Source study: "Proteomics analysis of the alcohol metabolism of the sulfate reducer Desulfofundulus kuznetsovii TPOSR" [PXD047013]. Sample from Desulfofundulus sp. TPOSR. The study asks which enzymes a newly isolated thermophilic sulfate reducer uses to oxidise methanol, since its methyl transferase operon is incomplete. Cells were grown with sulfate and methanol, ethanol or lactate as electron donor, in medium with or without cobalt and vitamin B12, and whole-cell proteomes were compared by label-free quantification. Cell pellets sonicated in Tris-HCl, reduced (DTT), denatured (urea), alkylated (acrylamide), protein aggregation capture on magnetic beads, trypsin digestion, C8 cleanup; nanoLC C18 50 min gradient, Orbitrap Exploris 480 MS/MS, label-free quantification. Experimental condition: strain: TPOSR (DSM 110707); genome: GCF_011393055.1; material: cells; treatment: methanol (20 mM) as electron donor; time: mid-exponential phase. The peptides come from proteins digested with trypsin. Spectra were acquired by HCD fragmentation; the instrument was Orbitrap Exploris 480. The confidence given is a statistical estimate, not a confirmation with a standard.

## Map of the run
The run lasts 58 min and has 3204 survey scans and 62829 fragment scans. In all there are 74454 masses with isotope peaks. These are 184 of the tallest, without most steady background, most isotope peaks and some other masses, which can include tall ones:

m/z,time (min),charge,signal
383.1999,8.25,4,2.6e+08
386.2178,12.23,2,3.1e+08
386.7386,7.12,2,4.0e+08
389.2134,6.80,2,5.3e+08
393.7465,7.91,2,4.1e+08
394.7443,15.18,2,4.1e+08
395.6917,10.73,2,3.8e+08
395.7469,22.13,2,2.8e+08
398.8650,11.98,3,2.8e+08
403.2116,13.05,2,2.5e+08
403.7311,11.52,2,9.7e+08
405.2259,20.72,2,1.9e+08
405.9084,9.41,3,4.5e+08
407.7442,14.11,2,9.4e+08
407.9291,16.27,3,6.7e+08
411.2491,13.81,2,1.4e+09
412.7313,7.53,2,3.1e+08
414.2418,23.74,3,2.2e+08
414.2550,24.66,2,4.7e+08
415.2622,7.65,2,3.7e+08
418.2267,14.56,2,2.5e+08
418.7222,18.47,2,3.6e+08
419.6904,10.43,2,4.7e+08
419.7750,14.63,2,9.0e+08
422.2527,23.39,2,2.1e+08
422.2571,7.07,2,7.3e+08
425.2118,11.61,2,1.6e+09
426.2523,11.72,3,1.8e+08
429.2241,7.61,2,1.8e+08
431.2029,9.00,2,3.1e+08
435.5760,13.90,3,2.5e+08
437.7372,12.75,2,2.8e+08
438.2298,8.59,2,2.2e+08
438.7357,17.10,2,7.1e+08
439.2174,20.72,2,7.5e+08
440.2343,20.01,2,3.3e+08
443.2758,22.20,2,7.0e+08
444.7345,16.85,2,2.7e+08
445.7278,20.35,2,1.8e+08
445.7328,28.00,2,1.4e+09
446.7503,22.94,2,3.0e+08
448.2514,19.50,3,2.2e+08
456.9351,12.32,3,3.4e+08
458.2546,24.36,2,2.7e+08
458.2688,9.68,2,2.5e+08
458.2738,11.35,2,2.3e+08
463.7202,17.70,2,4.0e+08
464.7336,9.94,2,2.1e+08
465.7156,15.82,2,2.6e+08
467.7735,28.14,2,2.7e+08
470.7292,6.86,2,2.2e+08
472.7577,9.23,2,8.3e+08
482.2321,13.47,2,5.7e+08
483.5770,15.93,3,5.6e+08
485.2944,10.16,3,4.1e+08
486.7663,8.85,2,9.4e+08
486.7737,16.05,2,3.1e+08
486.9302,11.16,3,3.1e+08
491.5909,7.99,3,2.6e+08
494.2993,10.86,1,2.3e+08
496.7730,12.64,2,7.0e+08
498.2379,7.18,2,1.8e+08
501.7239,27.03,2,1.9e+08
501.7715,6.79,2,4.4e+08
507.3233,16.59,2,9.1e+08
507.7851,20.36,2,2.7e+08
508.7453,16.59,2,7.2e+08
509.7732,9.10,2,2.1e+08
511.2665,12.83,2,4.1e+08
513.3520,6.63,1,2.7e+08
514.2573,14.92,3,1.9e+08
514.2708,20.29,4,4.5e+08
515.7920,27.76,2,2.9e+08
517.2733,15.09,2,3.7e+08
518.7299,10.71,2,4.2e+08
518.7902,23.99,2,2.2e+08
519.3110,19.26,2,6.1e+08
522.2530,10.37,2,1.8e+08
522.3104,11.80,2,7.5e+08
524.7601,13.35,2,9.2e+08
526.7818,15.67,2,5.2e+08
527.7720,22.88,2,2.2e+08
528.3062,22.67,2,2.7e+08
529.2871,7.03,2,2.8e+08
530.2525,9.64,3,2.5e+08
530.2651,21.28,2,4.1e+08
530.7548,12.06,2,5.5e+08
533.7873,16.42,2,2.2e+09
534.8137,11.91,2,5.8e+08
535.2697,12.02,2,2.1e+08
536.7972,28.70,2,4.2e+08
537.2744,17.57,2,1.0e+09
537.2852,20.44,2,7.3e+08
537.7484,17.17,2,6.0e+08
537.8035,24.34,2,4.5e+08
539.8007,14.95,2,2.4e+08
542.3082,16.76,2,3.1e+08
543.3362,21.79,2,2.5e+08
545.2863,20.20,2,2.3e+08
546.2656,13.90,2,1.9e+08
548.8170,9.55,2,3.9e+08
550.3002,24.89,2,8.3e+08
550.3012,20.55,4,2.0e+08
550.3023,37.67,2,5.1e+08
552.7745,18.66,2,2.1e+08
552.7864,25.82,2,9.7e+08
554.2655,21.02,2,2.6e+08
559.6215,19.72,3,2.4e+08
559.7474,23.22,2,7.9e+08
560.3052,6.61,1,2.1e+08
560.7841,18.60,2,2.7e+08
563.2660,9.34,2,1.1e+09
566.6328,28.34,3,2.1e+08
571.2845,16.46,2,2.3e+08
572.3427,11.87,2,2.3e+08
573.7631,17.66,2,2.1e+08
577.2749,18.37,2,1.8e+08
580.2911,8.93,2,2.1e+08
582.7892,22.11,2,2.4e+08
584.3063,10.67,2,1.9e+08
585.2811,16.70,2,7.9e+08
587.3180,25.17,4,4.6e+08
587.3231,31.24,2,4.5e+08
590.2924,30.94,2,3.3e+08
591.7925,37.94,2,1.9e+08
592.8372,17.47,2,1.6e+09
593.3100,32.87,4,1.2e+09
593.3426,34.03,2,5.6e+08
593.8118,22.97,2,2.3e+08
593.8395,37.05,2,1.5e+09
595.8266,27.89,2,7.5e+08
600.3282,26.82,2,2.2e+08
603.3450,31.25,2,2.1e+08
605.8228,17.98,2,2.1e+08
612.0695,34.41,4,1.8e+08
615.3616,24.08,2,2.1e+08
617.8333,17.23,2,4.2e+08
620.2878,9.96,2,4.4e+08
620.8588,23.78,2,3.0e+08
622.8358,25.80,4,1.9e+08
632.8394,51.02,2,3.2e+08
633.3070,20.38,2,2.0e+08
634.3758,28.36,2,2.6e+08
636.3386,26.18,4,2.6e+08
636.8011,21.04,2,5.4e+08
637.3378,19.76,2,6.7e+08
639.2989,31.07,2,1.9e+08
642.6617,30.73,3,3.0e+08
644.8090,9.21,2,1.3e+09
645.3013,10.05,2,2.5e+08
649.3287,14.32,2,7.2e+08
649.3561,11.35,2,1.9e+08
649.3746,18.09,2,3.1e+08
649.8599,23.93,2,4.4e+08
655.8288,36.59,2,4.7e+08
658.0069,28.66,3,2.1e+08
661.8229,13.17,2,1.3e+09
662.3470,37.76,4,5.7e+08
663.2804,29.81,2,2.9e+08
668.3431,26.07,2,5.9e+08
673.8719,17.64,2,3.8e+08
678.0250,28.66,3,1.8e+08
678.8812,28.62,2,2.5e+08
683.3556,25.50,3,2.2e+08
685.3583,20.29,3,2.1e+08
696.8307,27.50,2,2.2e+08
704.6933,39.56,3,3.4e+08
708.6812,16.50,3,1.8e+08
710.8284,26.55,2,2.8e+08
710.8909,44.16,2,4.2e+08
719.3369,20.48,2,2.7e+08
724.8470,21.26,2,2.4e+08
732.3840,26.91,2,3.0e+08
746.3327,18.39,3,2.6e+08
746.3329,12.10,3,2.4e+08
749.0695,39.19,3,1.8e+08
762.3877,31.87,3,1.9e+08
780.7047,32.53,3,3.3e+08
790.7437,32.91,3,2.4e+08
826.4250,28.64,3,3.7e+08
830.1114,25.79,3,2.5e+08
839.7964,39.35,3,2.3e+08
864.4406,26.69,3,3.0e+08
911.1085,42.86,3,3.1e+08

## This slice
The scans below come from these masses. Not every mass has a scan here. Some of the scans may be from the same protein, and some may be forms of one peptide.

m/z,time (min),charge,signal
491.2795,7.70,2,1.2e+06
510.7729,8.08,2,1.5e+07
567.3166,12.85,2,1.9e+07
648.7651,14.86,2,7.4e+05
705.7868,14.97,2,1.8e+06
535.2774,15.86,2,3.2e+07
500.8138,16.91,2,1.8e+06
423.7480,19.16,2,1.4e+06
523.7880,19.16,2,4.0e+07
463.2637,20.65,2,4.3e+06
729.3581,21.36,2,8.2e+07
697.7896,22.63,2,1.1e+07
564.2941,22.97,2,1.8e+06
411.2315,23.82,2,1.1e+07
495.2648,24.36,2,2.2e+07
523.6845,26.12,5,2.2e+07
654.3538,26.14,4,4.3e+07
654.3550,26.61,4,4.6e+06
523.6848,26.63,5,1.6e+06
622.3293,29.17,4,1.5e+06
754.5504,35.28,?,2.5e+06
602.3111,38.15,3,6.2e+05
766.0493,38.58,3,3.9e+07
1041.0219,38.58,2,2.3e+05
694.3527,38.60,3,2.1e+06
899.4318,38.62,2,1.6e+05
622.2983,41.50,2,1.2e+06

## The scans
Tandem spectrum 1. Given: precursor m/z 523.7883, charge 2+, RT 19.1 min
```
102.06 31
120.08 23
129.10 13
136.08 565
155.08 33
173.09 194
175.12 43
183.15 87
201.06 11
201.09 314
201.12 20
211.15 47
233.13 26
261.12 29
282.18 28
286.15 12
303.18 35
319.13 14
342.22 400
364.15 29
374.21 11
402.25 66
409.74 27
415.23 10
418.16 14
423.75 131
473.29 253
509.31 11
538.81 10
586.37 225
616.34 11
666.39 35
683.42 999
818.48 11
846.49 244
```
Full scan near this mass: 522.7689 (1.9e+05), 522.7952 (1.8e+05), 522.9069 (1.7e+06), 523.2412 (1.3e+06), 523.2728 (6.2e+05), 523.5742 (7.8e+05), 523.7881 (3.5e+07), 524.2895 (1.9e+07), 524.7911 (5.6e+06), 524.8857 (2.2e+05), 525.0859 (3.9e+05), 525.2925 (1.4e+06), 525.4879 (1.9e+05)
First choice: AEYPLAVQR
How sure: very high, 99%
Next best: -
From: NAD(P)-dependent iron-only hydrogenase diaphorase component flavoprotein (SAMN02745219_01251, A0A1M6EML6, Desulfofundulus thermosubterraneus)
Annotation: {"102.06": "E immonium", "136.08": "Y immonium", "173.09": "a2", "175.12": "y1", "183.15": "int. PL-CO", "201.09": "b2", "211.15": "int. PL", "233.13": "int. YP-CO", "261.12": "int. YP", "282.18": "int. PLA", "286.15": "y2-NH3", "303.18": "y2", "342.22": "y6++", "364.15": "b3", "374.21": "int. YPL", "402.25": "y3", "415.23": "y7-NH3++", "423.75": "y7++", "473.29": "y4", "509.31": "int. PLAVQ", "586.37": "y5", "666.39": "y6-NH3", "683.42": "y6", "846.49": "y7"}

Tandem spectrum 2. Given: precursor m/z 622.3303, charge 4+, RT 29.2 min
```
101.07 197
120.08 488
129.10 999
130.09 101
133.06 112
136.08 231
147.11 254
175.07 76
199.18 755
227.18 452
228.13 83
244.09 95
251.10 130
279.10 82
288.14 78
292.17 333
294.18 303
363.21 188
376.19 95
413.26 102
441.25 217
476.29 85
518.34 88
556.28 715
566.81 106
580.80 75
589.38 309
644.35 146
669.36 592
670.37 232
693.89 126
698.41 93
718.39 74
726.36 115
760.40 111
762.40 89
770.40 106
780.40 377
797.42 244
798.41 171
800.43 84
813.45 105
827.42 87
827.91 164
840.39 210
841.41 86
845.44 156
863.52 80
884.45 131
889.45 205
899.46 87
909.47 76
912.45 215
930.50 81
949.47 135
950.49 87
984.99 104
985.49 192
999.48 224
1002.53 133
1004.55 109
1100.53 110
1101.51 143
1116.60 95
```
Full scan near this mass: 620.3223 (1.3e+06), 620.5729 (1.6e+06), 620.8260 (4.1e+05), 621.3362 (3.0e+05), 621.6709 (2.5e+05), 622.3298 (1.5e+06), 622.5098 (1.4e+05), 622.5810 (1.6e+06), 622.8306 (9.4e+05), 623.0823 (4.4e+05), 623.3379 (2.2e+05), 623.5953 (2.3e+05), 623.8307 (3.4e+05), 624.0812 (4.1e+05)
First choice: LLYKAPEDGKTAVTSDQIDFFK
How sure: very high, 99%
Next best: -
From: NAD(P)-dependent iron-only hydrogenase diaphorase component flavoprotein (SAMN02745219_01251, A0A1M6EML6, Desulfofundulus thermosubterraneus)
Annotation: {"101.07": "Q immonium", "120.08": "F immonium", "129.10": "y1-H2O", "130.09": "y1-NH3", "136.08": "Y immonium", "147.11": "y1", "199.18": "a2", "227.18": "b2", "244.09": "int. DQ", "292.17": "int. YK", "294.18": "y2", "363.21": "int. YKA", "376.19": "int. IDF", "441.25": "y3", "476.29": "int. LYKA", "518.34": "b4", "556.28": "y4", "589.38": "b5", "644.35": "b12++", "669.36": "y5", "693.89": "b13++", "770.40": "y14-NH3++", "780.40": "y6-NH3", "797.42": "y6", "827.42": "y15-H2O++", "827.91": "y15-NH3++", "845.44": "b16++", "909.47": "b17++", "912.45": "y7", "930.50": "b8", "949.47": "y17++", "984.99": "y18++", "985.49": "y18++ iso1", "999.48": "y8", "1100.53": "y9"}

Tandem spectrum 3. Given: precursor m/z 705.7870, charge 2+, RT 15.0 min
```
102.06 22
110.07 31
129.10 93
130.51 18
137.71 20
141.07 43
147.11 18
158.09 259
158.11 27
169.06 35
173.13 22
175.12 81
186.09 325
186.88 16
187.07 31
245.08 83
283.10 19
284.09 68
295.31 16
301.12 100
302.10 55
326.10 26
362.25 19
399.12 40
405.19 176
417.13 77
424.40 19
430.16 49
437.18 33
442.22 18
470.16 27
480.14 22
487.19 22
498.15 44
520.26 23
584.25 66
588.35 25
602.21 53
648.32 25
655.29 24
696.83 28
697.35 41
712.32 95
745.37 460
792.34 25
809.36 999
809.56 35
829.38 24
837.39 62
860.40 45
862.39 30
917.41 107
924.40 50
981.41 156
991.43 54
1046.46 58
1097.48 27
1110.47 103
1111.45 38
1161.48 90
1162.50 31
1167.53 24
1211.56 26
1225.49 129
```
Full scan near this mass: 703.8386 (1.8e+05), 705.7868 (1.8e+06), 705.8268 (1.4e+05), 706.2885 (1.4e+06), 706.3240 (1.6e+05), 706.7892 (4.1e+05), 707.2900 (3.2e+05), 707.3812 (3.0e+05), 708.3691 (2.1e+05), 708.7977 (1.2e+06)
First choice: NADEGDPGAFM(+15.99)DR
How sure: very high, 99%
Next best: -
From: NAD(P)-dependent iron-only hydrogenase diaphorase component flavoprotein (SAMN02745219_01251, A0A1M6EML6, Desulfofundulus thermosubterraneus)
Annotation: {"102.06": "E immonium", "158.09": "a2", "169.06": "b2-NH3", "175.12": "y1", "186.09": "b2", "187.07": "int. AD", "245.08": "int. DE", "283.10": "b3-H2O", "284.09": "b3-NH3", "301.12": "b3", "302.10": "int. DEG", "405.19": "y7++", "417.13": "int. DEGD", "430.16": "b4", "437.18": "y3", "470.16": "b5-NH3", "487.19": "b5", "520.26": "y4-CH4SO", "584.25": "y4", "602.21": "b6", "648.32": "y6-CH4SO", "655.29": "y5", "712.32": "y6", "745.37": "y7-CH4SO", "792.34": "y7-NH3", "809.36": "y7", "917.41": "y9-CH4SO", "924.40": "y8", "981.41": "y9", "1046.46": "y10-CH4SO", "1110.47": "y10", "1225.49": "y11"}

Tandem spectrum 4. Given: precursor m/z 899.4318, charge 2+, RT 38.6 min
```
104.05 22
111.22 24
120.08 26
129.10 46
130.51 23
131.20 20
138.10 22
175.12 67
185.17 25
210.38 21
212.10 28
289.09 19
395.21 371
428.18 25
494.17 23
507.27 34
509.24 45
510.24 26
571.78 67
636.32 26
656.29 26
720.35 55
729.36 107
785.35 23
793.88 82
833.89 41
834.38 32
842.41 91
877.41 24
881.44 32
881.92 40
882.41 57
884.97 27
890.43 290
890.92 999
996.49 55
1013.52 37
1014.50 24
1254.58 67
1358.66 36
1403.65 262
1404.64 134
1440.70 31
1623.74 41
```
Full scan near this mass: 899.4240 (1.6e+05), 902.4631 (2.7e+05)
First choice: NPESVEEYIARDGYR
How sure: very high, 99%
Next best: -
From: NAD(P)-dependent iron-only hydrogenase diaphorase component flavoprotein (SAMN02745219_01251, A0A1M6EML6, Desulfofundulus thermosubterraneus)
Annotation: {"175.12": "y1", "212.10": "b2", "395.21": "y3", "428.18": "b4", "507.27": "y8++", "509.24": "b5-H2O", "510.24": "y4", "571.78": "y9++", "656.29": "b6", "720.35": "y6-NH3", "729.36": "y12++", "785.35": "y13-NH3++", "793.88": "y13++", "833.89": "y14-NH3++", "842.41": "y14++", "890.43": "p-H2O++", "890.92": "p-NH3++", "996.49": "y8-NH3", "1013.52": "y8", "1254.58": "y10-NH3", "1403.65": "b12", "1440.70": "y12-NH3", "1623.74": "b14"}

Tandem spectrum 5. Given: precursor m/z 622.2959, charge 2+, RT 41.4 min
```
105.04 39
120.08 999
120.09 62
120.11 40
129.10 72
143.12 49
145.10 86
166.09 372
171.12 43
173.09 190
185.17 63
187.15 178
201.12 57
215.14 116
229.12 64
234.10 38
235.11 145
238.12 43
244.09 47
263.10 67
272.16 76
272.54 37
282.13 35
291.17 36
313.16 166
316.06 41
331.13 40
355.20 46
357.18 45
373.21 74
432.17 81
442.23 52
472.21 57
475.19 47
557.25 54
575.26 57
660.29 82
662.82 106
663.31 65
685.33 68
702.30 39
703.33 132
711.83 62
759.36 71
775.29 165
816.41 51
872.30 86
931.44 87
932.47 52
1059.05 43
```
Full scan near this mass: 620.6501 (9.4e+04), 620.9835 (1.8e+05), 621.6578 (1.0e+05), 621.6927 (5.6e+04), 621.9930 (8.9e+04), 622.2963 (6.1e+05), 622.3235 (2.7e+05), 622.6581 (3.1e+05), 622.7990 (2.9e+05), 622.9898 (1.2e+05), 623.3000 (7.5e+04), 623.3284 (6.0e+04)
First choice: TAVTSDQIDFF
How sure: high, 90%
Next best: -
From: NAD(P)-dependent iron-only hydrogenase diaphorase component flavoprotein (SAMN02745219_01251, A0A1M6EML6, Desulfofundulus thermosubterraneus)
Annotation: {"120.08": "F immonium", "143.12": "int. AV-CO", "145.10": "a2", "166.09": "y1", "171.12": "int. AV", "173.09": "b2", "201.12": "int. VT", "229.12": "int. ID", "235.11": "int. DF-CO", "244.09": "int. DQ", "263.10": "int. DF", "272.16": "b3", "313.16": "y2", "331.13": "int. SDQ", "355.20": "b4-H2O", "357.18": "int. DQI", "373.21": "b4", "432.17": "int. TSDQ", "442.23": "b5-H2O", "472.21": "int. DQID", "557.25": "b6-H2O", "575.26": "b6", "703.33": "b7", "816.41": "b8", "931.44": "b9"}

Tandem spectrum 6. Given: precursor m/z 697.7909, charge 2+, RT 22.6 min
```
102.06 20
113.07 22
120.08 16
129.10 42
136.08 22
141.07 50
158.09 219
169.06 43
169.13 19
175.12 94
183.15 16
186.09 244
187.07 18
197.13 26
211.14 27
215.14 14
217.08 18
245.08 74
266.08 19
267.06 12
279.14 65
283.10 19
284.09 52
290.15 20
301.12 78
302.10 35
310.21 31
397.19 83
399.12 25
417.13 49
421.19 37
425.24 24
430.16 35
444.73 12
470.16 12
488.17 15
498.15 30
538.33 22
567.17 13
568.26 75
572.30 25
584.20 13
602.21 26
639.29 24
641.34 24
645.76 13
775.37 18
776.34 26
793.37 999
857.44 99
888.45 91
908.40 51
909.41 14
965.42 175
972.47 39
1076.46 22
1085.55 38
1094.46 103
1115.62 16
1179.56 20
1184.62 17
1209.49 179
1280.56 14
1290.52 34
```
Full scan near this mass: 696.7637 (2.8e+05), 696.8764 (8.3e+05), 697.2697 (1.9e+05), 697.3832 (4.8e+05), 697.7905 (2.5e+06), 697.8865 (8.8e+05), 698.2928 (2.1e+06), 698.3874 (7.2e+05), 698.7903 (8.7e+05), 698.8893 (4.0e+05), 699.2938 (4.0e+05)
Against scan 3, the neutral mass is about 15.99 Da lighter. The peaks in common include that scan's b2, b3, b4, b6 and y1. Shifted by that mass, divided by the ion's charge: scan 3's y3 to 421.19, y4 to 568.26, y5 to 639.29, y7 to 793.37, y7++ to 397.19.
First choice: NADEGDPGAFMDR
How sure: very high, 99%
Next best: -
From: NAD(P)-dependent iron-only hydrogenase diaphorase component flavoprotein (SAMN02745219_01251, A0A1M6EML6, Desulfofundulus thermosubterraneus)
Annotation: {"102.06": "E immonium", "120.08": "F immonium", "158.09": "a2", "169.06": "b2-NH3", "175.12": "y1", "186.09": "b2", "187.07": "int. AD", "217.08": "int. DE-CO", "245.08": "int. DE", "283.10": "b3-H2O", "284.09": "b3-NH3", "290.15": "y2", "301.12": "b3", "302.10": "int. DEG", "397.19": "y7++", "417.13": "int. DEGD", "421.19": "y3", "430.16": "b4", "470.16": "b5-NH3", "568.26": "y4", "584.20": "b6-H2O", "602.21": "b6", "639.29": "y5", "775.37": "y7-H2O", "776.34": "y7-NH3", "793.37": "y7", "908.40": "y8", "965.42": "y9", "1076.46": "y10-H2O", "1094.46": "y10", "1209.49": "y11"}

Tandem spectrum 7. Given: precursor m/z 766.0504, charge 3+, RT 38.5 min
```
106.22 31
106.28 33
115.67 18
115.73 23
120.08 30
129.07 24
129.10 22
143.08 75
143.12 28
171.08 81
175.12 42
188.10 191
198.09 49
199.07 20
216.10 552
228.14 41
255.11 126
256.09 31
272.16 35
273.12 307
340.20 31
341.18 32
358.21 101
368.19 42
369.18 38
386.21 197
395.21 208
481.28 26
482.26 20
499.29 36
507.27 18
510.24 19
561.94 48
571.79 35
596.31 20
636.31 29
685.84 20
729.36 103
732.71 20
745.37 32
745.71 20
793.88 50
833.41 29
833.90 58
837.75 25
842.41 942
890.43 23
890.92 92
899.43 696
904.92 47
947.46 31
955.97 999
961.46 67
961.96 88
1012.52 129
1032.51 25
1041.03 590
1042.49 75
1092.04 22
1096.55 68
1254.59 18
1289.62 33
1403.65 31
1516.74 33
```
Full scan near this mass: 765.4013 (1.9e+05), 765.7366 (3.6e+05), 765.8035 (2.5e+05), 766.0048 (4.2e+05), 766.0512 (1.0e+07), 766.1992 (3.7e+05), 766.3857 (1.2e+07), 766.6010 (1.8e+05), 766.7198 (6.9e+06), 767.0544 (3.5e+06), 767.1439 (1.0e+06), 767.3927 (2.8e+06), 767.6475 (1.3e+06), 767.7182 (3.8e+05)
Relative to scan 4, this peptide measures about 498.28 Da heavier. Shared peaks include scan 4's y1, y3, y4, y8++, y9++, y12++, y13++ and y14++.
First choice: NTGIINPESVEEYIARDGYR
How sure: very high, 99%
Next best: -
From: NAD(P)-dependent iron-only hydrogenase diaphorase component flavoprotein (SAMN02745219_01251, A0A1M6EML6, Desulfofundulus thermosubterraneus)
Annotation: {"175.12": "y1", "188.10": "a2", "198.09": "b2-H2O", "199.07": "b2-NH3", "216.10": "b2", "228.14": "int. IN", "255.11": "b3-H2O", "256.09": "b3-NH3", "272.16": "int. TGI", "273.12": "b3", "358.21": "a4", "368.19": "b4-H2O", "369.18": "b4-NH3", "386.21": "b4", "395.21": "y3", "481.28": "b5-H2O", "482.26": "b5-NH3", "499.29": "b5", "507.27": "y8++", "510.24": "y4", "571.79": "y9++", "596.31": "b6-NH3", "636.31": "y10++", "685.84": "y11++", "729.36": "y12++", "793.88": "y13++", "833.90": "y14-NH3++", "842.41": "y14++", "890.92": "y15-NH3++", "899.43": "y15++", "947.46": "y16-NH3++", "955.97": "y16++", "1012.52": "y17++", "1032.51": "y18-NH3++", "1041.03": "y18++", "1254.59": "y10-NH3"}

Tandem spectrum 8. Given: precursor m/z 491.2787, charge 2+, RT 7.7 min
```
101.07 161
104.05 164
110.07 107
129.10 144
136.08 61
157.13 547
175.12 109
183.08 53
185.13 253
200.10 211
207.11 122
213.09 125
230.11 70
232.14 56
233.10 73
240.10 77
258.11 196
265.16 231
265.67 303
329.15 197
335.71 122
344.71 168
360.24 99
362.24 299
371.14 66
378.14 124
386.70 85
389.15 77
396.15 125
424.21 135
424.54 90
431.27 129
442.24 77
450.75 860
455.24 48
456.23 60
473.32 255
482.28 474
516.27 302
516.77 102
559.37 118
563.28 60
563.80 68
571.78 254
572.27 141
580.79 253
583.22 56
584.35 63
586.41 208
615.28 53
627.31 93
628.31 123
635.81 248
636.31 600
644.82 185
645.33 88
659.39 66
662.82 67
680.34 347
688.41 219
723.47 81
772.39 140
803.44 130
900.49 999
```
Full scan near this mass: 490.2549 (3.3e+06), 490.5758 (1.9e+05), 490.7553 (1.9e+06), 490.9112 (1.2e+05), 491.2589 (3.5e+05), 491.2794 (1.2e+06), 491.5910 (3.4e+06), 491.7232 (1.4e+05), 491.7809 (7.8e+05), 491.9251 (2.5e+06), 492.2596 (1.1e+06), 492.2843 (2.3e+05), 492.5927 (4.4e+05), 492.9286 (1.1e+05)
First choice: EEHLLKGR
How sure: high, 95%
Next best: -
From: NAD(P)-dependent iron-only hydrogenase diaphorase component flavoprotein (SAMN02745219_01251, A0A1M6EML6, Desulfofundulus thermosubterraneus)
Annotation: {"110.07": "H immonium", "175.12": "y1", "232.14": "y2", "360.24": "y3", "362.24": "y6++", "378.14": "b3-H2O", "396.15": "b3", "473.32": "y4", "482.28": "p-H2O++", "586.41": "y5", "723.47": "y6"}

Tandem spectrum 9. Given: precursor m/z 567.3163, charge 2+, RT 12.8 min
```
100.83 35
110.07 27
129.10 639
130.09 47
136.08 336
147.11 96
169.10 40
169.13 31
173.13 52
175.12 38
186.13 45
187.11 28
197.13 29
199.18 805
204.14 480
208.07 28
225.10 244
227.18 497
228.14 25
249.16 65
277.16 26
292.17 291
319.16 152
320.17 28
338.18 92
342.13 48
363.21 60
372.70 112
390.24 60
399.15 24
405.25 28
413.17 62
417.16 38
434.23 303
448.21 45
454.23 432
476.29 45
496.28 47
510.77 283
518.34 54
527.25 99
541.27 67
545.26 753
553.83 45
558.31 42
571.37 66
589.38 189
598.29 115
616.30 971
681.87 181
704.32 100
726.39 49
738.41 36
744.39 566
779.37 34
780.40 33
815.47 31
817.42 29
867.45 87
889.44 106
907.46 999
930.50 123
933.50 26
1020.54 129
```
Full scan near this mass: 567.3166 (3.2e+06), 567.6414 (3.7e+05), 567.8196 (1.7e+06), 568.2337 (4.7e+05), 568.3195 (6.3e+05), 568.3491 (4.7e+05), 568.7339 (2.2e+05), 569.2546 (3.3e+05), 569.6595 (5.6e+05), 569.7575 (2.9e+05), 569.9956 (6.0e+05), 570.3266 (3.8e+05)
Relative to scan 2, the neutral mass is about 1352.67 Da lighter. The peaks in common include that scan's b2, b5, b8 and y1.
First choice: LLYKAPEDGK
How sure: very high, 99%
Next best: -
From: NAD(P)-dependent iron-only hydrogenase diaphorase component flavoprotein (SAMN02745219_01251, A0A1M6EML6, Desulfofundulus thermosubterraneus)
Annotation: {"129.10": "y1-H2O", "130.09": "y1-NH3", "136.08": "Y immonium", "147.11": "y1", "169.10": "int. AP", "186.13": "y2-H2O", "187.11": "y2-NH3", "199.18": "a2", "204.14": "y2", "227.18": "b2", "249.16": "int. LY-CO", "277.16": "int. LY", "292.17": "int. YK", "319.16": "y3", "342.13": "int. PED", "363.21": "int. YKA", "372.70": "y7++", "390.24": "b3", "399.15": "int. PEDG", "405.25": "int. LYK", "413.17": "int. APED", "448.21": "y4", "454.23": "y8++", "476.29": "int. LYKA", "510.77": "y9++", "527.25": "y5-H2O", "545.26": "y5", "558.31": "p-H2O++", "571.37": "b5-H2O", "589.38": "b5", "598.29": "y6-H2O", "616.30": "y6", "726.39": "y7-H2O", "744.39": "y7", "815.47": "b7", "889.44": "y8-H2O", "907.46": "y8", "930.50": "b8", "1020.54": "y9"}

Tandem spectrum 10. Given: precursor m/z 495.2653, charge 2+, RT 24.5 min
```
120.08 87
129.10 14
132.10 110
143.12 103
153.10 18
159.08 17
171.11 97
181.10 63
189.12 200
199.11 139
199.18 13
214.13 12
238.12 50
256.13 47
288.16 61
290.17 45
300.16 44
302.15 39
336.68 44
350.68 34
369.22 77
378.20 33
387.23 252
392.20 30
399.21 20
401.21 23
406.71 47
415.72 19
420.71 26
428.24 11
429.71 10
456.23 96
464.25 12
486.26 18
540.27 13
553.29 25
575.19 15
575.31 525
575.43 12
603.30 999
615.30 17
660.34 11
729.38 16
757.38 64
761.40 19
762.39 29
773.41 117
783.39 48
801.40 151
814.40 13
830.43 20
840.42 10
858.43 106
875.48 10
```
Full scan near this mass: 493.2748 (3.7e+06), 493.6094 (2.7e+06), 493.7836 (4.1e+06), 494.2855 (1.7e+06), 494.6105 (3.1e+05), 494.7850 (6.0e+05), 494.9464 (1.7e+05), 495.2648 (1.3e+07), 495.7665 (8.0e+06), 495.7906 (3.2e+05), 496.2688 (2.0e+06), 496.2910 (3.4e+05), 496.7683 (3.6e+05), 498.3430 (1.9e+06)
First choice: GRGGAGFPTGL
How sure: very high, 99%
Next best: -
From: NAD(P)-dependent iron-only hydrogenase diaphorase component flavoprotein (SAMN02745219_01251, A0A1M6EML6, Desulfofundulus thermosubterraneus)
Annotation: {"120.08": "F immonium", "132.10": "y1", "159.08": "int. TG", "171.11": "y2-H2O", "181.10": "int. PT-H2O", "189.12": "y2", "199.11": "int. PT", "214.13": "b2", "238.12": "int. PTG-H2O", "256.13": "int. PTG", "290.17": "y3", "302.15": "b7++", "350.68": "b8++", "369.22": "y4-H2O", "387.23": "y4", "392.20": "b9-H2O++", "399.21": "b5", "401.21": "b9++", "420.71": "b10-H2O++", "428.24": "a6", "429.71": "b10++", "456.23": "b6", "486.26": "p-H2O++", "575.31": "a7", "603.30": "b7", "773.41": "a9", "783.39": "b9-H2O", "801.40": "b9", "830.43": "a10", "840.42": "b10-H2O", "858.43": "b10"}

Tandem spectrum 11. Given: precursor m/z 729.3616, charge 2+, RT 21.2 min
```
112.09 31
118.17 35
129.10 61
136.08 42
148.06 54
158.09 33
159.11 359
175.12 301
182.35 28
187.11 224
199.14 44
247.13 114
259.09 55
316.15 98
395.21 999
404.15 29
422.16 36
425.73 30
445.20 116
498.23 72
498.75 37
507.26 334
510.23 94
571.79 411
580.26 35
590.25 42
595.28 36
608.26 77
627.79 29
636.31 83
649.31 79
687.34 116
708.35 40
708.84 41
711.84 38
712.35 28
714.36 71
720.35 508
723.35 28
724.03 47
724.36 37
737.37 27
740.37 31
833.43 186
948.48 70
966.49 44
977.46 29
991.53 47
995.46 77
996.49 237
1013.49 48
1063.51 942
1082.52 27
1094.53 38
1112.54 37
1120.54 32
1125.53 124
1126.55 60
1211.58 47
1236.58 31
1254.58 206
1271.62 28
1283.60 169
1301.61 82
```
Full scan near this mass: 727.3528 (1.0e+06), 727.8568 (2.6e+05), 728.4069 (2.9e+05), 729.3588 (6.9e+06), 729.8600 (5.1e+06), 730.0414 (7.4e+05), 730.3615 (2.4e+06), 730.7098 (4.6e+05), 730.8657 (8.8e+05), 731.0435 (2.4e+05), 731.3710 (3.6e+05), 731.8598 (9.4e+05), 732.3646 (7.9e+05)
Compared with scan 4, this peptide measures about 340.14 Da lighter. Shared peaks include that scan's y1, y3, y4, y8++ and y9++. Moved by the same mass: that scan's b6 to 316.15 (b3 here), b12 to 1063.51 (b9 here), b14 to 1283.60 (b11 here).
First choice: SVEEYIARDGYR
How sure: very high, 99%
Next best: -
From: NAD(P)-dependent iron-only hydrogenase diaphorase component flavoprotein (SAMN02745219_01251, A0A1M6EML6, Desulfofundulus thermosubterraneus)
Annotation: {"112.09": "R-NH3 immonium", "136.08": "Y immonium", "158.09": "y1-NH3", "159.11": "a2", "175.12": "y1", "187.11": "b2", "259.09": "int. EE", "316.15": "b3", "395.21": "y3", "404.15": "int. EEY-H2O", "422.16": "int. EEY", "425.73": "y7++", "445.20": "b4", "498.75": "y8-NH3++", "507.26": "y8++", "510.23": "y4", "571.79": "y9++", "580.26": "a5", "590.25": "b5-H2O", "608.26": "b5", "627.79": "y10-NH3++", "636.31": "y10++", "649.31": "y5-NH3", "720.35": "p-H2O++", "737.37": "y6", "833.43": "y7-NH3", "948.48": "b8", "996.49": "y8-NH3", "1063.51": "b9", "1120.54": "b10", "1125.53": "y9-NH3", "1254.58": "y10-NH3", "1271.62": "y10", "1283.60": "b11"}

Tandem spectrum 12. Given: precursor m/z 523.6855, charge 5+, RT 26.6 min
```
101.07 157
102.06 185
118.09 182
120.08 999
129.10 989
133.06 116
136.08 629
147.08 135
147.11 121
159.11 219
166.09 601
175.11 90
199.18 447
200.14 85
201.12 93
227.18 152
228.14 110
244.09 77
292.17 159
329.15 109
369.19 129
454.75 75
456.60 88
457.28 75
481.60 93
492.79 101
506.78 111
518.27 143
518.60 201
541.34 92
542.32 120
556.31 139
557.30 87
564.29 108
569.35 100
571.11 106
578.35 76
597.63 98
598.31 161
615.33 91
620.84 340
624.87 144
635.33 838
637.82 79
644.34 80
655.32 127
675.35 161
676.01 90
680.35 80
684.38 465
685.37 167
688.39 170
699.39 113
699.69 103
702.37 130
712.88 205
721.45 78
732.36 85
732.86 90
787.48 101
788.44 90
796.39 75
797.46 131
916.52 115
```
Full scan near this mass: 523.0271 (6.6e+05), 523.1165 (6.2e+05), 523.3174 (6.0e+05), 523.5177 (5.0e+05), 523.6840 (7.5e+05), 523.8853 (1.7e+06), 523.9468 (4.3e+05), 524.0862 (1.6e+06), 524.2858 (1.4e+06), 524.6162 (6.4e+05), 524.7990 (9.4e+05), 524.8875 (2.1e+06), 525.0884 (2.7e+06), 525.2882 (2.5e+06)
Against scan 2, the neutral mass is about 128.10 Da heavier. The peaks in common include that scan's b2, b12++ and y1. Moved by the same mass: scan 2's y3 to 569.35 (y4 here), y4 to 684.38 (y5 here), y5 to 797.46 (y6 here).
First choice: LLYKAPEDGKTAVTSDQIDFFKK
How sure: high, 90%
Next best: -
From: NAD(P)-dependent iron-only hydrogenase diaphorase component flavoprotein (SAMN02745219_01251, A0A1M6EML6, Desulfofundulus thermosubterraneus)
Annotation: {"101.07": "Q immonium", "102.06": "E immonium", "120.08": "F immonium", "129.10": "y1-H2O", "136.08": "Y immonium", "147.11": "y1", "199.18": "a2", "227.18": "b2", "454.75": "y7-NH3++", "564.29": "y9++", "569.35": "y4", "644.34": "b12++", "676.01": "y18+++", "684.38": "y5", "685.37": "b13-NH3++", "699.69": "y19+++", "797.46": "y6"}

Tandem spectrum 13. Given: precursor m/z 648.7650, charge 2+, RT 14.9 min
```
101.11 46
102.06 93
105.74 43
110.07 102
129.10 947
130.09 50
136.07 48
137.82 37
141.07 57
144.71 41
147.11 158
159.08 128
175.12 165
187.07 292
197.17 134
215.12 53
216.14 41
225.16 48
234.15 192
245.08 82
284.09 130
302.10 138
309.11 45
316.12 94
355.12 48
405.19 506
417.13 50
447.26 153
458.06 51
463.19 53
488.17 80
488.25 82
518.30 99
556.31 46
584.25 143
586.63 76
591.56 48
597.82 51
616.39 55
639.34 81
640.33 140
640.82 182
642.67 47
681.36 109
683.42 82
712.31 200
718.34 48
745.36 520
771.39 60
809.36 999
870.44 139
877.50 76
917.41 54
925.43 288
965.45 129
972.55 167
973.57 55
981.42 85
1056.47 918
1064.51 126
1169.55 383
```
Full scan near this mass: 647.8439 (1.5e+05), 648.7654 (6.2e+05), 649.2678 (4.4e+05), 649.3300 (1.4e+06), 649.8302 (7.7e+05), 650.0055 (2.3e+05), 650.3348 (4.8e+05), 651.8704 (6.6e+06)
Against scan 3, the neutral mass is about 114.04 Da lighter. Recurring here: that scan's y1, y4, y6, y7, y7++ and y9. Shifted by that mass: scan 3's b3 to 187.07 (b2 here), b4 to 316.12 (b3 here), b6 to 488.17 (b5 here).
First choice: ADEGDPGAFM(+15.99)DR
How sure: very high, 99%
Next best: -
From: NAD(P)-dependent iron-only hydrogenase diaphorase component flavoprotein (SAMN02745219_01251, A0A1M6EML6, Desulfofundulus thermosubterraneus)
Annotation: {"102.06": "E immonium", "159.08": "a2", "175.12": "y1", "187.07": "b2", "284.09": "int. DEG-H2O", "302.10": "int. DEG", "316.12": "b3", "355.12": "b4-H2O", "405.19": "y7++", "417.13": "int. DEGD", "488.17": "b5", "584.25": "y4", "712.31": "y6", "745.36": "y7-CH4SO", "809.36": "y7", "917.41": "y9-CH4SO", "981.42": "y9"}

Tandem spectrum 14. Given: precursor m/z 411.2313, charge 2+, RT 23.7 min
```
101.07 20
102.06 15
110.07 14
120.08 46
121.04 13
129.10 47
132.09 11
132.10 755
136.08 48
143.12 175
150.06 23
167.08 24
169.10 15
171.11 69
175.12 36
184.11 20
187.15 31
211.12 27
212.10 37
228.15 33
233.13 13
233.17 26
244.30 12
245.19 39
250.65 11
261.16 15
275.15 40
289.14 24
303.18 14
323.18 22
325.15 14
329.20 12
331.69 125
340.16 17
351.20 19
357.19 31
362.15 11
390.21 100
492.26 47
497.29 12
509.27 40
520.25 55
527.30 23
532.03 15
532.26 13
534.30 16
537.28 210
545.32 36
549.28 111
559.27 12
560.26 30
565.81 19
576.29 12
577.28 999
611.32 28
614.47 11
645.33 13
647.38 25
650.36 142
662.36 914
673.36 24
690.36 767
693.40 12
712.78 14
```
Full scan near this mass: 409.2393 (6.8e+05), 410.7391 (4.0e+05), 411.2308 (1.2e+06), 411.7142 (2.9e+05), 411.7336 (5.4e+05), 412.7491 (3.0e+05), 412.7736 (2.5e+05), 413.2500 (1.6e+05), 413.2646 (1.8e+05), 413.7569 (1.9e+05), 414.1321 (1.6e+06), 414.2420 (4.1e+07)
First choice: AREYGLL
How sure: high, 95%
Next best: -
From: NAD(P)-dependent iron-only hydrogenase diaphorase component flavoprotein (SAMN02745219_01251, A0A1M6EML6, Desulfofundulus thermosubterraneus)
Annotation: {"102.06": "E immonium", "132.10": "y1", "136.08": "Y immonium", "143.12": "int. GL-CO", "171.11": "int. GL", "211.12": "b2-NH3", "228.15": "b2", "245.19": "y2", "289.14": "b5++", "329.20": "a3", "340.16": "b3-NH3", "357.19": "b3", "492.26": "a4", "520.25": "b4", "549.28": "a5", "559.27": "b5-H2O", "560.26": "b5-NH3", "577.28": "b5", "662.36": "a6", "690.36": "b6"}

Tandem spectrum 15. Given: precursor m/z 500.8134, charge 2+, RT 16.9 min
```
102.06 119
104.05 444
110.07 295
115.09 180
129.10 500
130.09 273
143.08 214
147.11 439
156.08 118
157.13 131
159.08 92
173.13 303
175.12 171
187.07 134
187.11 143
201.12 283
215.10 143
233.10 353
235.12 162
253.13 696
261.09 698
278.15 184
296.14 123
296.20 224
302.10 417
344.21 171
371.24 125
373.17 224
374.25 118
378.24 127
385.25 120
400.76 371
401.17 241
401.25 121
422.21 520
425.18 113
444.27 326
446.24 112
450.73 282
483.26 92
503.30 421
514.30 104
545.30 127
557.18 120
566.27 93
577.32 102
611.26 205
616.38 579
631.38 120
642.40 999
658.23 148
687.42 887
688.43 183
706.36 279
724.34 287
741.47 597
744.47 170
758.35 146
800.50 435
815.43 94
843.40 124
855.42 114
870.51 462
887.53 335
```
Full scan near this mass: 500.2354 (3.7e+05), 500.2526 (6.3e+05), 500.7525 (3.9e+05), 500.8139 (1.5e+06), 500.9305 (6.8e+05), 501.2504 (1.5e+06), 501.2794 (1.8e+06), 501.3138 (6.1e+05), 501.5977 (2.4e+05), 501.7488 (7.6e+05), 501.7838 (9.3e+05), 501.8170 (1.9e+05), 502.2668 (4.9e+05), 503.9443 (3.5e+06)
First choice: LSLAIEKAR
How sure: very high, 99%
Next best: -
From: NAD(P)-dependent iron-only hydrogenase diaphorase component flavoprotein (SAMN02745219_01251, A0A1M6EML6, Desulfofundulus thermosubterraneus)
Annotation: {"102.06": "E immonium", "173.13": "a2", "175.12": "y1", "201.12": "b2", "296.20": "b3-H2O", "344.21": "y6++", "374.25": "y3", "385.25": "b4", "400.76": "y7++", "444.27": "y8++", "503.30": "y4", "616.38": "y5", "687.42": "y6", "800.50": "y7", "870.51": "y8-NH3", "887.53": "y8"}

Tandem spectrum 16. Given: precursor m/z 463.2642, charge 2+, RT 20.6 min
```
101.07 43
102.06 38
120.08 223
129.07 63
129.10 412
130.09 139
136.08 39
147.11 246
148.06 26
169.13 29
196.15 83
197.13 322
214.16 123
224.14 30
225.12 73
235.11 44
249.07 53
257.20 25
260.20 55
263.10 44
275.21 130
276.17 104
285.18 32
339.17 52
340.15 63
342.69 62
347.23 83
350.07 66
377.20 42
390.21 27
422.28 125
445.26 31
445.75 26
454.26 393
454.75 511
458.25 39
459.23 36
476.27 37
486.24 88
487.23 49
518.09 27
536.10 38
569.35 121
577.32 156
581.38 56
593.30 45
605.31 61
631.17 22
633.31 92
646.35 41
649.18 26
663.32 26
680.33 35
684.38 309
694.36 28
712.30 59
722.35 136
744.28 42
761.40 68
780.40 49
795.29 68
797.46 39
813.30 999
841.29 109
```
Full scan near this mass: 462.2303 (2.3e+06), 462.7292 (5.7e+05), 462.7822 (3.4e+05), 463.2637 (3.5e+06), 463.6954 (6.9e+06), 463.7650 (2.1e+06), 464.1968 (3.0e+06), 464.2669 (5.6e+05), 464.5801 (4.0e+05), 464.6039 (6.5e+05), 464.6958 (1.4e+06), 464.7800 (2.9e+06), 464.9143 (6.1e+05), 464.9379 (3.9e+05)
Relative to scan 12, the neutral mass is about 1688.88 Da lighter. Recurring here: that scan's y1, y4, y5 and y6.
First choice: QIDFFKK
How sure: very high, 99%
Next best: -
From: NAD(P)-dependent iron-only hydrogenase diaphorase component flavoprotein (SAMN02745219_01251, A0A1M6EML6, Desulfofundulus thermosubterraneus)
Annotation: {"101.07": "a1", "120.08": "F immonium", "129.10": "y1-H2O", "130.09": "y1-NH3", "147.11": "y1", "214.16": "a2", "224.14": "b2-H2O", "225.12": "b2-NH3", "235.11": "int. DF-CO", "257.20": "y2-H2O", "263.10": "int. DF", "275.21": "y2", "276.17": "int. FK", "285.18": "y4++", "339.17": "b3-H2O", "340.15": "b3-NH3", "342.69": "y5++", "390.21": "b6++", "422.28": "y3", "454.26": "p-H2O++", "454.75": "p-NH3++", "486.24": "b4-H2O", "569.35": "y4", "633.31": "b5-H2O", "684.38": "y5", "761.40": "b6-H2O", "797.46": "y6"}

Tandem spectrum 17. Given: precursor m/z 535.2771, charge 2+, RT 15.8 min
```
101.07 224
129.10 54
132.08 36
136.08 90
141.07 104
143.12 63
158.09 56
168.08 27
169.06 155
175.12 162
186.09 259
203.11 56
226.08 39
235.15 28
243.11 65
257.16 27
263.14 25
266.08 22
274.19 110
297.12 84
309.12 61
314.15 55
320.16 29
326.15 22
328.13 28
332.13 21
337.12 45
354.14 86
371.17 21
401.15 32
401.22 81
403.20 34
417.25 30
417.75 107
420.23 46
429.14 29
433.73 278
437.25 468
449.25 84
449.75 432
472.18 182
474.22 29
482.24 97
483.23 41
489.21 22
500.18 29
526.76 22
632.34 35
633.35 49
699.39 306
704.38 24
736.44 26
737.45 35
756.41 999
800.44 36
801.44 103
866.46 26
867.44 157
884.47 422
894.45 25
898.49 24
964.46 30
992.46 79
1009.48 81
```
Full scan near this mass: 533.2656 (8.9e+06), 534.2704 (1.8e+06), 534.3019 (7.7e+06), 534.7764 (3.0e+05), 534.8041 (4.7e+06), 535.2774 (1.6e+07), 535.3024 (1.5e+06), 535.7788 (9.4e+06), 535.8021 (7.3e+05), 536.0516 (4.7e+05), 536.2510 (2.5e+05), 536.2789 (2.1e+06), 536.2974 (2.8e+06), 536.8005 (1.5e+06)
First choice: ANQGYVYVR
How sure: very high, 99%
Next best: -
From: NAD(P)-dependent iron-only hydrogenase diaphorase component flavoprotein (SAMN02745219_01251, A0A1M6EML6, Desulfofundulus thermosubterraneus)
Annotation: {"101.07": "Q immonium", "136.08": "Y immonium", "158.09": "a2", "168.08": "b2-H2O", "169.06": "b2-NH3", "175.12": "y1", "186.09": "b2", "235.15": "int. YV-CO", "243.11": "int. NQ", "257.16": "y2-NH3", "263.14": "int. YV", "274.19": "y2", "297.12": "b3-NH3", "314.15": "b3", "320.16": "int. GYV", "354.14": "b4-NH3", "371.17": "b4", "420.23": "y3-NH3", "437.25": "y3", "483.23": "int. GYVY", "526.76": "p-NH3++", "699.39": "y5", "756.41": "y6", "867.44": "y7-NH3", "884.47": "y7"}

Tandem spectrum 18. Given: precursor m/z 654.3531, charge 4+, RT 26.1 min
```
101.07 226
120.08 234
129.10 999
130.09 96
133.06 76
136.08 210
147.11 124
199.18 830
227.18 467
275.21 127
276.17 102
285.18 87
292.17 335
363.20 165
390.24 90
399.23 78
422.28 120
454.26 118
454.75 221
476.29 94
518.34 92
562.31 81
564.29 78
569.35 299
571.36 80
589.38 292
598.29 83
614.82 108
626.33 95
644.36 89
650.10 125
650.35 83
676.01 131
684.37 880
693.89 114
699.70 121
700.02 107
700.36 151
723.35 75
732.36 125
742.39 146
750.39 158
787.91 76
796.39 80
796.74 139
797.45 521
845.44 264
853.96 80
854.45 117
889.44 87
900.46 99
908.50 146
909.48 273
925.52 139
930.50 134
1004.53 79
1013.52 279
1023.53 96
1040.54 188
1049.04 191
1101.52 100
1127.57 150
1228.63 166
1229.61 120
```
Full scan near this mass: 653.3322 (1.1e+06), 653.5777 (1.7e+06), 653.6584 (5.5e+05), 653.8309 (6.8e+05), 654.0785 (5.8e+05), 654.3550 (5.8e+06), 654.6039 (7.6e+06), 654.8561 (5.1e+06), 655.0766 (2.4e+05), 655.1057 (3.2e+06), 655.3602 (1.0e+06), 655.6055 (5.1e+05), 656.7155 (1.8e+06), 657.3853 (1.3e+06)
Same neutral mass as scan 12, in a different charge state. Shared peaks include scan 12's b12++, y1, y4, y5, y6, y9++, y18+++ and y19+++.
First choice: LLYKAPEDGKTAVTSDQIDFFKK
How sure: very high, 99%
Next best: -
From: NAD(P)-dependent iron-only hydrogenase diaphorase component flavoprotein (SAMN02745219_01251, A0A1M6EML6, Desulfofundulus thermosubterraneus)
Annotation: {"101.07": "Q immonium", "120.08": "F immonium", "129.10": "y1-H2O", "130.09": "y1-NH3", "136.08": "Y immonium", "147.11": "y1", "199.18": "a2", "227.18": "b2", "275.21": "y2", "276.17": "int. FK", "285.18": "y4++", "292.17": "int. YK", "363.20": "int. YKA", "390.24": "b3", "399.23": "y6++", "422.28": "y3", "454.26": "y7-H2O++", "454.75": "y7-NH3++", "476.29": "int. LYKA", "518.34": "b4", "562.31": "y15+++", "564.29": "y9++", "569.35": "y4", "571.36": "b5-H2O", "589.38": "b5", "614.82": "y10++", "644.36": "b12++", "650.10": "p-NH3++++", "650.35": "p-NH3++++ iso1", "676.01": "y18+++", "684.37": "y5", "693.89": "b13++", "699.70": "y19+++", "742.39": "y20+++", "750.39": "y13++", "796.74": "y21+++", "797.45": "y6", "845.44": "b16++", "900.46": "y16++", "908.50": "y7-NH3", "909.48": "b17++", "925.52": "y7", "930.50": "b8", "1013.52": "y18++", "1023.53": "b19++", "1040.54": "y8", "1049.04": "y19++", "1127.57": "y9", "1228.63": "y10"}

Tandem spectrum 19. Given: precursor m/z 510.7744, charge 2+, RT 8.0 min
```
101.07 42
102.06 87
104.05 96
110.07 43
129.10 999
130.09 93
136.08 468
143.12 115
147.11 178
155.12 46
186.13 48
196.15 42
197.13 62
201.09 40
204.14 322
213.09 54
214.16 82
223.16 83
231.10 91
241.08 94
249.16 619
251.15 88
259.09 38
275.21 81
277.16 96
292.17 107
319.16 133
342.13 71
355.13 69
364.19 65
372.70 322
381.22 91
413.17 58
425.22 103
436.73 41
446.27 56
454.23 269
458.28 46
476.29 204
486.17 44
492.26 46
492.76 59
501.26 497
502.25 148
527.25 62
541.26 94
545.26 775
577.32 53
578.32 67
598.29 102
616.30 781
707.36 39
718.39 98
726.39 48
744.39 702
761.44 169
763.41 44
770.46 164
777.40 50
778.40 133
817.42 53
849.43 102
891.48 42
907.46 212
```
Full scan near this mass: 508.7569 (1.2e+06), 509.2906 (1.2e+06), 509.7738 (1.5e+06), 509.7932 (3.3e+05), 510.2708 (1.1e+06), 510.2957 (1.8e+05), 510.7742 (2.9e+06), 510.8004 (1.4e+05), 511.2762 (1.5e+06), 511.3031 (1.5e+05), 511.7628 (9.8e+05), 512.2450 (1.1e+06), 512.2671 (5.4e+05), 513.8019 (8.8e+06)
Relative to scan 9, the neutral mass is about 113.08 Da lighter. Shared peaks include scan 9's y2, y3, y5, y6, y7, y7++, y8 and y8++. Moved by the same mass: that scan's b3 to 277.16 (b2 here), b5 to 476.29 (b4 here), b8 to 817.42 (b7 here).
First choice: LYKAPEDGK
How sure: very high, 99%
Next best: -
From: NAD(P)-dependent iron-only hydrogenase diaphorase component flavoprotein (SAMN02745219_01251, A0A1M6EML6, Desulfofundulus thermosubterraneus)
Annotation: {"102.06": "E immonium", "129.10": "y1-H2O", "130.09": "y1-NH3", "136.08": "Y immonium", "147.11": "y1", "186.13": "y2-H2O", "204.14": "y2", "249.16": "a2", "277.16": "b2", "292.17": "int. YK", "319.16": "y3", "342.13": "int. PED", "364.19": "y7-NH3++", "372.70": "y7++", "413.17": "int. APED", "454.23": "y8++", "458.28": "b4-H2O", "476.29": "b4", "527.25": "y5-H2O", "545.26": "y5", "598.29": "y6-H2O", "616.30": "y6", "726.39": "y7-H2O", "744.39": "y7", "817.42": "b7", "907.46": "y8"}

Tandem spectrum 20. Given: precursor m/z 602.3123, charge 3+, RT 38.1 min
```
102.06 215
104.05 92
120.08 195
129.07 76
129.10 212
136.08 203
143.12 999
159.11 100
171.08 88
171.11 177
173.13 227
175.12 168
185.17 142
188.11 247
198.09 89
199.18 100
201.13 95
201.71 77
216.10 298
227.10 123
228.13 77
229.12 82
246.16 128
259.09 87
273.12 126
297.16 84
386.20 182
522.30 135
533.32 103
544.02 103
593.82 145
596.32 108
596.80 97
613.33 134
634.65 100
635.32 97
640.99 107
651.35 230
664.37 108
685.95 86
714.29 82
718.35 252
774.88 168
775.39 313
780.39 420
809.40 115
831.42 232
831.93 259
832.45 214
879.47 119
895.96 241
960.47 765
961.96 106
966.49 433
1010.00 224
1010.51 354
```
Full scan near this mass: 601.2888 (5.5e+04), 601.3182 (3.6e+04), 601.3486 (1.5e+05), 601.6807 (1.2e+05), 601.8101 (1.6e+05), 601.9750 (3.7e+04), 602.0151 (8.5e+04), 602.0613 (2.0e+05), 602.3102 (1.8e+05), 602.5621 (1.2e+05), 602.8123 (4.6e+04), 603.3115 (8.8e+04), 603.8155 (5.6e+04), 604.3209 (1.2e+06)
Relative to scan 7, this peptide measures about 491.21 Da lighter. Shared peaks include scan 7's b2, b3, b4 and y1. Moved by the same mass, divided by the ion's charge: that scan's y14++ to 596.80 (y10++ here).
First choice: NTGIINPESVEEYIAR
How sure: very high, 99%
Next best: -
From: NAD(P)-dependent iron-only hydrogenase diaphorase component flavoprotein (SAMN02745219_01251, A0A1M6EML6, Desulfofundulus thermosubterraneus)
Annotation: {"102.06": "E immonium", "136.08": "Y immonium", "175.12": "y1", "188.11": "a2", "198.09": "b2-H2O", "216.10": "b2", "246.16": "y2", "273.12": "b3", "386.20": "b4", "522.30": "y4", "596.80": "y10++", "613.33": "b6", "651.35": "y5", "780.39": "y6", "879.47": "y7", "966.49": "y8"}

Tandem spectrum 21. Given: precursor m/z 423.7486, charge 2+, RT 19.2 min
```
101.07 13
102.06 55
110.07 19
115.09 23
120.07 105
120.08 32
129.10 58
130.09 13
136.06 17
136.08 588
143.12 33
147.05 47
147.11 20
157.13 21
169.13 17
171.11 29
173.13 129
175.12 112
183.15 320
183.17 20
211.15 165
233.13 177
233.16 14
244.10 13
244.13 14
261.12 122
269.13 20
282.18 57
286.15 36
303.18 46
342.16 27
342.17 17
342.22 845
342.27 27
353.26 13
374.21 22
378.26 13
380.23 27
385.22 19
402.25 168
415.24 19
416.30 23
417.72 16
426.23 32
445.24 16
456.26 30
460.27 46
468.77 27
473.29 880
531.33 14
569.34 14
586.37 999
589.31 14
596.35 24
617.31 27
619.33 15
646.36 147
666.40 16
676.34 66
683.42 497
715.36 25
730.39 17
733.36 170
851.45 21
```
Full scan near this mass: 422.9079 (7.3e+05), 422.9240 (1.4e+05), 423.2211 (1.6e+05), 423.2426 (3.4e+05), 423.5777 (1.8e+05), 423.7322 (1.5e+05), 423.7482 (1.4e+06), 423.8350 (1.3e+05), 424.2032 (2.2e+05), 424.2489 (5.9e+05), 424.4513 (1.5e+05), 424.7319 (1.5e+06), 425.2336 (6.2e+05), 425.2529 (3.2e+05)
Compared with scan 1, this peptide measures about 200.08 Da lighter. The two peak together, so the shorter may have broken off the longer in the ion source. Recurring here: scan 1's y1, y2, y3, y4, y5, y6 and y6++.
First choice: YPLAVQR
How sure: very high, 99%
Next best: -
From: NAD(P)-dependent iron-only hydrogenase diaphorase component flavoprotein (SAMN02745219_01251, A0A1M6EML6, Desulfofundulus thermosubterraneus)
Annotation: {"101.07": "Q immonium", "136.08": "Y immonium", "143.12": "int. AV-CO", "171.11": "int. AV", "175.12": "y1", "183.15": "int. PL-CO", "211.15": "int. PL", "233.13": "a2", "261.12": "b2", "282.18": "int. PLA", "286.15": "y2-NH3", "303.18": "y2", "342.22": "y6++", "374.21": "b3", "385.22": "y3-NH3", "402.25": "y3", "415.24": "p-NH3++", "445.24": "b4", "456.26": "y4-NH3", "473.29": "y4", "569.34": "y5-NH3", "586.37": "y5", "666.40": "y6-NH3", "683.42": "y6"}

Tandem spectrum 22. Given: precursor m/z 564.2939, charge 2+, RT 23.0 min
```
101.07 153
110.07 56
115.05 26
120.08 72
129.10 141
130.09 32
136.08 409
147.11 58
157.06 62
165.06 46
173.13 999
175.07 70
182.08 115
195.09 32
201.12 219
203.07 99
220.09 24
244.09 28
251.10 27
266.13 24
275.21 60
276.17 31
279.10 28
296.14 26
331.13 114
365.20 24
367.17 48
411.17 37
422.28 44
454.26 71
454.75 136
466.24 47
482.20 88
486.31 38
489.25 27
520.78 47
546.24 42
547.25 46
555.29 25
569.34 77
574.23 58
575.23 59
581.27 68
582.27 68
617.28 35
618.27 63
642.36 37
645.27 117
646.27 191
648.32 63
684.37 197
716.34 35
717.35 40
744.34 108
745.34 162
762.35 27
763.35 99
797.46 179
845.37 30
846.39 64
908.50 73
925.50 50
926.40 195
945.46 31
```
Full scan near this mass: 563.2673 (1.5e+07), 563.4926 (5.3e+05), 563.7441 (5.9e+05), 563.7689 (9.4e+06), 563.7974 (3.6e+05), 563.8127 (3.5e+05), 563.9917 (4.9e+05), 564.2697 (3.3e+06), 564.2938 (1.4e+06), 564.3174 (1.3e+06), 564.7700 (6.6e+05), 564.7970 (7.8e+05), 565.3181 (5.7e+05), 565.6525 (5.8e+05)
Against scan 16, the neutral mass is about 202.06 Da heavier. Recurring here: scan 16's y1, y2, y3, y4, y5 and y6.
First choice: SDQIDFFKK
How sure: very high, 99%
Next best: -
From: NAD(P)-dependent iron-only hydrogenase diaphorase component flavoprotein (SAMN02745219_01251, A0A1M6EML6, Desulfofundulus thermosubterraneus)
Annotation: {"101.07": "Q immonium", "120.08": "F immonium", "129.10": "y1-H2O", "130.09": "y1-NH3", "147.11": "y1", "175.07": "a2", "203.07": "b2", "275.21": "y2", "331.13": "b3", "422.28": "y3", "454.26": "y7-H2O++", "454.75": "y7-NH3++", "520.78": "y8++", "555.29": "p-H2O++", "569.34": "y4", "684.37": "y5", "797.46": "y6", "908.50": "y7-NH3", "925.50": "y7"}

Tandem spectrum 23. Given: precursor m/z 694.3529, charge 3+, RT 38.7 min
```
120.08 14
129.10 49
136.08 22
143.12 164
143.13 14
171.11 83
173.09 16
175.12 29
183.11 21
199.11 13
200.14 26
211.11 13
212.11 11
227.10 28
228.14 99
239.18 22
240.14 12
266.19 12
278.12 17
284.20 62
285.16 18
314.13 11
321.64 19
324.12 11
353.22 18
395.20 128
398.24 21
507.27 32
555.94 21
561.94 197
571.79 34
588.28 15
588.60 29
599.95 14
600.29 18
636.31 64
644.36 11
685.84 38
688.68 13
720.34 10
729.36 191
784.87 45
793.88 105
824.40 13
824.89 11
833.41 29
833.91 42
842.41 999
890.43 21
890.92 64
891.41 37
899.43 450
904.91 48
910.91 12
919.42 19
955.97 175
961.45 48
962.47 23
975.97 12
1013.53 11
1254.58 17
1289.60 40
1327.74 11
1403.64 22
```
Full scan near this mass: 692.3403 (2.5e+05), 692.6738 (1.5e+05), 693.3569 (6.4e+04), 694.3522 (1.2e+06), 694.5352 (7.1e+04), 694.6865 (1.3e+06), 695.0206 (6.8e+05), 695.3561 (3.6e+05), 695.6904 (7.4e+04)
Relative to scan 7, this peptide measures about 215.09 Da lighter. The two peak together, so the shorter may have broken off the longer in the ion source. Recurring here: that scan's y9++, y10++, y11++, y12++, y13++, y14++, y15++ and y16++. Moved by the same mass: scan 7's b4 to 171.11 (b2 here), b5 to 284.20 (b3 here).
First choice: GIINPESVEEYIARDGYR
How sure: very high, 99%
Next best: -
From: NAD(P)-dependent iron-only hydrogenase diaphorase component flavoprotein (SAMN02745219_01251, A0A1M6EML6, Desulfofundulus thermosubterraneus)
Annotation: {"136.08": "Y immonium", "143.12": "a2", "171.11": "b2", "175.12": "y1", "199.11": "int. PE-CO", "200.14": "int. IN-CO", "212.11": "int. NP", "227.10": "int. PE", "228.14": "int. IN", "266.19": "b3-H2O", "284.20": "b3", "314.13": "int. PES", "395.20": "y3", "398.24": "b4", "507.27": "y8++", "571.79": "y9++", "599.95": "y15+++", "600.29": "y15+++ iso1", "636.31": "y10++", "685.84": "y11++", "688.68": "p-NH3+++", "720.34": "y6-NH3", "729.36": "y12++", "784.87": "y13-H2O++", "793.88": "y13++", "833.41": "y14-H2O++", "833.91": "y14-H2O++ iso1", "842.41": "y14++", "890.43": "y15-H2O++", "890.92": "y15-NH3++", "899.43": "y15++", "955.97": "y16++", "1013.53": "y8", "1254.58": "y10-NH3"}

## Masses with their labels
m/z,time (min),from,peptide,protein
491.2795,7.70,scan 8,EEHLLKGR,NAD(P)-dependent iron-only hydrogenase diaphorase component flavoprotein (A0A1M6EML6)
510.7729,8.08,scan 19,LYKAPEDGK,NAD(P)-dependent iron-only hydrogenase diaphorase component flavoprotein (A0A1M6EML6)
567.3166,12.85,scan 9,LLYKAPEDGK,NAD(P)-dependent iron-only hydrogenase diaphorase component flavoprotein (A0A1M6EML6)
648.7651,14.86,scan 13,ADEGDPGAFM(+15.99)DR,NAD(P)-dependent iron-only hydrogenase diaphorase component flavoprotein (A0A1M6EML6)
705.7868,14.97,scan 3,NADEGDPGAFM(+15.99)DR,NAD(P)-dependent iron-only hydrogenase diaphorase component flavoprotein (A0A1M6EML6)
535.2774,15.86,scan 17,ANQGYVYVR,NAD(P)-dependent iron-only hydrogenase diaphorase component flavoprotein (A0A1M6EML6)
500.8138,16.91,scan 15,LSLAIEKAR,NAD(P)-dependent iron-only hydrogenase diaphorase component flavoprotein (A0A1M6EML6)
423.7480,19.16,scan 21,YPLAVQR,NAD(P)-dependent iron-only hydrogenase diaphorase component flavoprotein (A0A1M6EML6)
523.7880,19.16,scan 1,AEYPLAVQR,NAD(P)-dependent iron-only hydrogenase diaphorase component flavoprotein (A0A1M6EML6)
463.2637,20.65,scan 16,QIDFFKK,NAD(P)-dependent iron-only hydrogenase diaphorase component flavoprotein (A0A1M6EML6)
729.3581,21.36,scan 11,SVEEYIARDGYR,NAD(P)-dependent iron-only hydrogenase diaphorase component flavoprotein (A0A1M6EML6)
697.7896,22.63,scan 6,NADEGDPGAFMDR,NAD(P)-dependent iron-only hydrogenase diaphorase component flavoprotein (A0A1M6EML6)
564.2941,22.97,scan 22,SDQIDFFKK,NAD(P)-dependent iron-only hydrogenase diaphorase component flavoprotein (A0A1M6EML6)
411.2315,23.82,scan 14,AREYGLL,NAD(P)-dependent iron-only hydrogenase diaphorase component flavoprotein (A0A1M6EML6)
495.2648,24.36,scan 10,GRGGAGFPTGL,NAD(P)-dependent iron-only hydrogenase diaphorase component flavoprotein (A0A1M6EML6)
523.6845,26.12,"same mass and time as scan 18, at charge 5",LLYKAPEDGKTAVTSDQIDFFKK,NAD(P)-dependent iron-only hydrogenase diaphorase component flavoprotein (A0A1M6EML6)
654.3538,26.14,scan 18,LLYKAPEDGKTAVTSDQIDFFKK,NAD(P)-dependent iron-only hydrogenase diaphorase component flavoprotein (A0A1M6EML6)
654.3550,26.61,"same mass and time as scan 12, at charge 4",LLYKAPEDGKTAVTSDQIDFFKK,NAD(P)-dependent iron-only hydrogenase diaphorase component flavoprotein (A0A1M6EML6)
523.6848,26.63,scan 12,LLYKAPEDGKTAVTSDQIDFFKK,NAD(P)-dependent iron-only hydrogenase diaphorase component flavoprotein (A0A1M6EML6)
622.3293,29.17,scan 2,LLYKAPEDGKTAVTSDQIDFFK,NAD(P)-dependent iron-only hydrogenase diaphorase component flavoprotein (A0A1M6EML6)
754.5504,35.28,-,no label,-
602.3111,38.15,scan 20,NTGIINPESVEEYIAR,NAD(P)-dependent iron-only hydrogenase diaphorase component flavoprotein (A0A1M6EML6)
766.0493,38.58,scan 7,NTGIINPESVEEYIARDGYR,NAD(P)-dependent iron-only hydrogenase diaphorase component flavoprotein (A0A1M6EML6)
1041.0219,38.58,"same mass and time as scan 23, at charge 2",GIINPESVEEYIARDGYR,NAD(P)-dependent iron-only hydrogenase diaphorase component flavoprotein (A0A1M6EML6)
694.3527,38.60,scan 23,GIINPESVEEYIARDGYR,NAD(P)-dependent iron-only hydrogenase diaphorase component flavoprotein (A0A1M6EML6)
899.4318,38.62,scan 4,NPESVEEYIARDGYR,NAD(P)-dependent iron-only hydrogenase diaphorase component flavoprotein (A0A1M6EML6)
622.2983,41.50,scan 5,TAVTSDQIDFF,NAD(P)-dependent iron-only hydrogenase diaphorase component flavoprotein (A0A1M6EML6)

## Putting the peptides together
- Scans 1, 2, 3, 4, 5, 6, 7, 8, 9, 10, 11, 12, 13, 14, 15, 16, 17, 18, 19, 20, 21, 22 and 23: 21 peptides of NAD(P)-dependent iron-only hydrogenase diaphorase component flavoprotein (SAMN02745219_01251, A0A1M6EML6, Desulfofundulus thermosubterraneus). These scans cover residues 80-87, 92-114, 122-141, 166-176, 194-206 and 229-260 of its 597 residues.